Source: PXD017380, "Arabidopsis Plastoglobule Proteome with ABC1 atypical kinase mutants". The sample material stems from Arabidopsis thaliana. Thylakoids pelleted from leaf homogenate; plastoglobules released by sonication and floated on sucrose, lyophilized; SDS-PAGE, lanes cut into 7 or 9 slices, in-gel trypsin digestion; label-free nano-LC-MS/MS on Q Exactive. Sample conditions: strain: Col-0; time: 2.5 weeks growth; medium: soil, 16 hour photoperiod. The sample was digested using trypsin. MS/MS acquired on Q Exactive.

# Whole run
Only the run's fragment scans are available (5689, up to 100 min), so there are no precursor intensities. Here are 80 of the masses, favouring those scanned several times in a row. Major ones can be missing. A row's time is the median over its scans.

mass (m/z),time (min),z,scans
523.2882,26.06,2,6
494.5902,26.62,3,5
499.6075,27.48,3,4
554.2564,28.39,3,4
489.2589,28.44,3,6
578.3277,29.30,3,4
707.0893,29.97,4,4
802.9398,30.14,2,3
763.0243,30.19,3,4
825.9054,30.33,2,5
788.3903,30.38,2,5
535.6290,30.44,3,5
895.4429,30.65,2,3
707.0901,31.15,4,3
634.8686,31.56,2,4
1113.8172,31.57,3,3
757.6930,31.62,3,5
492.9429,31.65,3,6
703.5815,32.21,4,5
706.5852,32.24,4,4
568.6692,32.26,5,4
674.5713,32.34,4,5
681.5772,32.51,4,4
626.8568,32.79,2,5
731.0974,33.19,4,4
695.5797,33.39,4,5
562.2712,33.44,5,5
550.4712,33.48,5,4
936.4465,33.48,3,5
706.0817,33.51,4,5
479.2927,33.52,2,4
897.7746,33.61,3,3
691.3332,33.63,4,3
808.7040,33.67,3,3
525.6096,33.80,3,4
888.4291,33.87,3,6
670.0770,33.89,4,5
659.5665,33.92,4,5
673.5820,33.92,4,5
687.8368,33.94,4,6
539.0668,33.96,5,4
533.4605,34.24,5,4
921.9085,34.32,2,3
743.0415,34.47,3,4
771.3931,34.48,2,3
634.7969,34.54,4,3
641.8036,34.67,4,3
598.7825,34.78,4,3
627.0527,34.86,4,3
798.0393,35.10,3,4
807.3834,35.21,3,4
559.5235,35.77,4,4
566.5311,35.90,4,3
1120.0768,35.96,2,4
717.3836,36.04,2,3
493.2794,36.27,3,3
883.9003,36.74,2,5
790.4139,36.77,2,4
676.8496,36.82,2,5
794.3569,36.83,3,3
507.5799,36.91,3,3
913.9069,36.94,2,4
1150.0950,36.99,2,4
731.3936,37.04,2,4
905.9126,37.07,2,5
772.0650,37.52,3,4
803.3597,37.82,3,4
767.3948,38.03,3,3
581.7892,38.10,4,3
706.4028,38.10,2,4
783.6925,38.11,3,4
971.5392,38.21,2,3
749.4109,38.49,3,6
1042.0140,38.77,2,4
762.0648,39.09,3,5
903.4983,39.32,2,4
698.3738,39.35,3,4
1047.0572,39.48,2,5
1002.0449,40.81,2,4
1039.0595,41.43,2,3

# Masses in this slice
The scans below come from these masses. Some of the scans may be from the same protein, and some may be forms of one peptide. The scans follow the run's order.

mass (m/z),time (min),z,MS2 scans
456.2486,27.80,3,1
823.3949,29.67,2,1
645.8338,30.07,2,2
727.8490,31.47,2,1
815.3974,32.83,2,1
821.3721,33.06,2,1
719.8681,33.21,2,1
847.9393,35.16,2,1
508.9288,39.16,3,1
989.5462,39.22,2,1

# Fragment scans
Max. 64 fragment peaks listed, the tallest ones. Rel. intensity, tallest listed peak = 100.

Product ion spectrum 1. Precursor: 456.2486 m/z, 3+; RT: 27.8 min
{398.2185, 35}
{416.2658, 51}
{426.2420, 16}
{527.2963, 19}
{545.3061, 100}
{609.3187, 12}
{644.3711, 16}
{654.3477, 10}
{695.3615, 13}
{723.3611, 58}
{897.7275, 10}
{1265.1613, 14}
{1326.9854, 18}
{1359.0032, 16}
Fragment matches:
m/z 545.31: y4
m/z 723.36: b6
m/z 416.27: y3
m/z 398.22: b3
m/z 527.30: y4-H2O
m/z 644.37: y5
m/z 695.36: a6
m/z 609.32: b5
Leading candidate: FIHPNNVELQR (secure, 99%)

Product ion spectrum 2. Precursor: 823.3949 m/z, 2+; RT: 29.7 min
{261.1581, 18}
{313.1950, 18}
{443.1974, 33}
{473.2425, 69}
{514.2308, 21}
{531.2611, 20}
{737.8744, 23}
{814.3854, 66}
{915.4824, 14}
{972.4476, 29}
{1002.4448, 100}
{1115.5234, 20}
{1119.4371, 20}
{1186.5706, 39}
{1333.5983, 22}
Fragment matches:
m/z 1002.44: y9
m/z 473.24: y4
m/z 814.39: parent-H2O++
m/z 1186.57: y11
m/z 443.20: b4-NH3
m/z 1333.60: y12
m/z 514.23: b5-NH3
m/z 531.26: b5
m/z 1115.52: y10
m/z 261.16: y2
m/z 313.20: b3
m/z 915.48: b9
Leading candidate: QAIM[+15.9949]AIGVDEEPDNK (probable, 90%)

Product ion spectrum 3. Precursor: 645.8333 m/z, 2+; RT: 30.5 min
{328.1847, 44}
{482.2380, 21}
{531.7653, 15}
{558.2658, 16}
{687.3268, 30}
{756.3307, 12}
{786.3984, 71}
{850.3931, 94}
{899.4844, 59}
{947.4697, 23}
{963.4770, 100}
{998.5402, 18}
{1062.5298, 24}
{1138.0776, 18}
Fragment matches:
m/z 963.48: y7
m/z 850.39: y6
m/z 328.18: b3
m/z 687.33: y5
m/z 1062.53: y8
m/z 482.24: y7++
m/z 998.54: y8-CH4SO
m/z 531.77: y8++
Leading candidate: DLVIYEM[+15.9949]HVR (probable, 90%)

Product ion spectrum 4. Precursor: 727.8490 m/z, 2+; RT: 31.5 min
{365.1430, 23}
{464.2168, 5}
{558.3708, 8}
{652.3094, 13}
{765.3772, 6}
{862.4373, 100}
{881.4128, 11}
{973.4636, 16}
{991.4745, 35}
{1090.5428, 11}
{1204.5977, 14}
Fragment matches:
m/z 862.44: y8
m/z 991.47: y9
m/z 365.14: b3
m/z 973.46: y9-H2O
m/z 1204.60: y11
m/z 652.31: y6
m/z 1090.54: y10
m/z 765.38: y7
m/z 464.22: b4
Leading candidate: SYNVEPLSSEAMK (secure, 99%)

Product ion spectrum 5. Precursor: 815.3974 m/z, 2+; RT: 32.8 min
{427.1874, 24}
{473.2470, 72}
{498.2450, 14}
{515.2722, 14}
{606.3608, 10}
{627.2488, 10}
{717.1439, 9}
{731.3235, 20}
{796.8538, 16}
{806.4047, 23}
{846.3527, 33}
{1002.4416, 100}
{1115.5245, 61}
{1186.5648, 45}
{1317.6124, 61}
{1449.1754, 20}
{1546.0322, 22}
Against scan 2, this peptide measures about 16.00 Da lighter. Recurring here: scan 2's y9, y10 and y11. Shifted by that mass: that scan's b5 to 515.27, y12 to 1317.61.
Fragment matches:
m/z 1002.44: y9
m/z 1317.61: y12
m/z 1115.52: y10
m/z 1186.56: y11
m/z 846.35: y7
m/z 731.32: y6
m/z 498.25: b5-NH3
m/z 515.27: b5
Leading candidate: QAIMAIGVDEEPDNK (probable, 90%)

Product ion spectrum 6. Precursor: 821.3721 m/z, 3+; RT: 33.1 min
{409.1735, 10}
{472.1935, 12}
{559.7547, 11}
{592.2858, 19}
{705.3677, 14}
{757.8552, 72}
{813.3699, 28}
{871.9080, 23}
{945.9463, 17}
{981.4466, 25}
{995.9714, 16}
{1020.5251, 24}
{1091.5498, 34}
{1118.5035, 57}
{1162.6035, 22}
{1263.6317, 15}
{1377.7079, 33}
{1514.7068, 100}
Fragment matches:
m/z 1514.71: y14
m/z 757.86: y14++
m/z 1118.50: y10
m/z 813.37: y15-H2O++
m/z 981.45: y9
m/z 871.91: y16++
m/z 995.97: y18++
m/z 472.19: b4
m/z 559.75: y10++
Leading candidate: NPMETFVEPEAVHSSVDESTEK (uncertain, 60%) / something unlisted (uncertain, 40%)

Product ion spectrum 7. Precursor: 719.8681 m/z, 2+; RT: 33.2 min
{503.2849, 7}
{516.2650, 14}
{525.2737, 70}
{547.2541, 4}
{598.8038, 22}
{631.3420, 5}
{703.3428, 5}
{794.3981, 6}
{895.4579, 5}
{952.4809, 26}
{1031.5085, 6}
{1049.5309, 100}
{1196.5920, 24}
Fragment matches:
m/z 1049.53: y10
m/z 525.27: y10++
m/z 952.48: y9
m/z 1196.59: y11
m/z 598.80: y11++
m/z 516.27: y10-H2O++
m/z 503.28: y5
m/z 794.40: y7
m/z 1031.51: y10-H2O
m/z 895.46: y8
m/z 631.34: y6
m/z 547.25: int(PGTYQ)
Leading candidate: IEFPGTYQGVAEK (secure, 99%)

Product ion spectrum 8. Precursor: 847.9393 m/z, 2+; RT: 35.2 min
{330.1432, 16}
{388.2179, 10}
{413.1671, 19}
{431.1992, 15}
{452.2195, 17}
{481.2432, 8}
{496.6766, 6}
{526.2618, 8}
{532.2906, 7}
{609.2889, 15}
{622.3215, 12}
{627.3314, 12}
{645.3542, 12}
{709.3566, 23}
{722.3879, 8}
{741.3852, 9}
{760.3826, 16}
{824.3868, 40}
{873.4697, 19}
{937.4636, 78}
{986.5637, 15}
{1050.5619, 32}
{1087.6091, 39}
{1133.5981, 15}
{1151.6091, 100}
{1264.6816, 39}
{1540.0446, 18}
Fragment matches:
m/z 1151.61: y11
m/z 937.46: y9
m/z 824.39: y8
m/z 1087.61: y11-CH4SO
m/z 1264.68: y12
m/z 1050.56: y10
m/z 709.36: y7
m/z 873.47: y9-CH4SO
m/z 452.22: y4
m/z 760.38: y8-CH4SO
m/z 330.14: b3
m/z 1133.60: y11-H2O
m/z 622.32: y6
m/z 388.22: y4-CH4SO
m/z 741.39: b7-NH3
m/z 526.26: b5-H2O
Leading candidate: TNNTLTIIDSGIGM[+15.9949]TK (secure, 99%)

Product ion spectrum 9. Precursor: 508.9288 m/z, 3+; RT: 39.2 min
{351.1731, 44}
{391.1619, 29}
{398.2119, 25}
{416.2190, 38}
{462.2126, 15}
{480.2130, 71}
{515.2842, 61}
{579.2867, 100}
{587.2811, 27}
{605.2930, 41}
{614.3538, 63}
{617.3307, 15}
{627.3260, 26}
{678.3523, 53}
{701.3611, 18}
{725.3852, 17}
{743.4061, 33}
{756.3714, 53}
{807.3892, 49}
Fragment matches:
m/z 579.29: y5
m/z 480.21: y4
m/z 614.35: y6-CH4SO
m/z 515.28: y5-CH4SO
m/z 678.35: y6
m/z 807.39: y7
m/z 351.17: y3
m/z 605.29: b5
m/z 391.16: int(FNE)
m/z 587.28: b5-H2O
m/z 701.36: b6-NH3
Leading candidate: TLFNELEVVEGM[+15.9949]K (secure, 99%)

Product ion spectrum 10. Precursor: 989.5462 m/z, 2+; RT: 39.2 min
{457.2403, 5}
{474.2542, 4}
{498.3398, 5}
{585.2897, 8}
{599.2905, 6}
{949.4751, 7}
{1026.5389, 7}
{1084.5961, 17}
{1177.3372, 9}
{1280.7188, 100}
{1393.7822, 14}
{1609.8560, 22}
Fragment matches:
m/z 1280.72: y12
m/z 1084.60: y10
m/z 1393.78: y13
m/z 585.29: b5
Leading candidate: VEDLQLPVPETASLEPIK (uncertain, 60%) / something unlisted (uncertain, 40%)

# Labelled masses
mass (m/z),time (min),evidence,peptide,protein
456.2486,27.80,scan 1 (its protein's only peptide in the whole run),FIHPNNVELQR,DPP6 N-terminal domain-like protein (A0A5S9VGT3) (rests on one peptide)
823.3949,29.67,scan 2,QAIM[+15.9949]AIGVDEEPDNK,PGDH2
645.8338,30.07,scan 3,DLVIYEM[+15.9949]HVR,ISA1
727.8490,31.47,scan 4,SYNVEPLSSEAMK,At4g33500
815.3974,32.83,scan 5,QAIMAIGVDEEPDNK,PGDH2
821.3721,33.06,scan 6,NPMETFVEPEAVHSSVDESTEK (uncertain),"At4g33500, if the peptide is right"
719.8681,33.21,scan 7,IEFPGTYQGVAEK,ISA1
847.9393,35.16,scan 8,TNNTLTIIDSGIGM[+15.9949]TK,HSP90-2 (or a close relative)
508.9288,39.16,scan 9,TLFNELEVVEGM[+15.9949]K,CPN60 (or a close relative)
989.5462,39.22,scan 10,VEDLQLPVPETASLEPIK (uncertain),"At4g33500, if the peptide is right"

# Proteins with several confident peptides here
- Scans 3 and 7: 2 peptides of Isoamylase 1, chloroplastic (ISA1, O04196). These scans cover residues 217-226 and 236-248 of its 783 residues.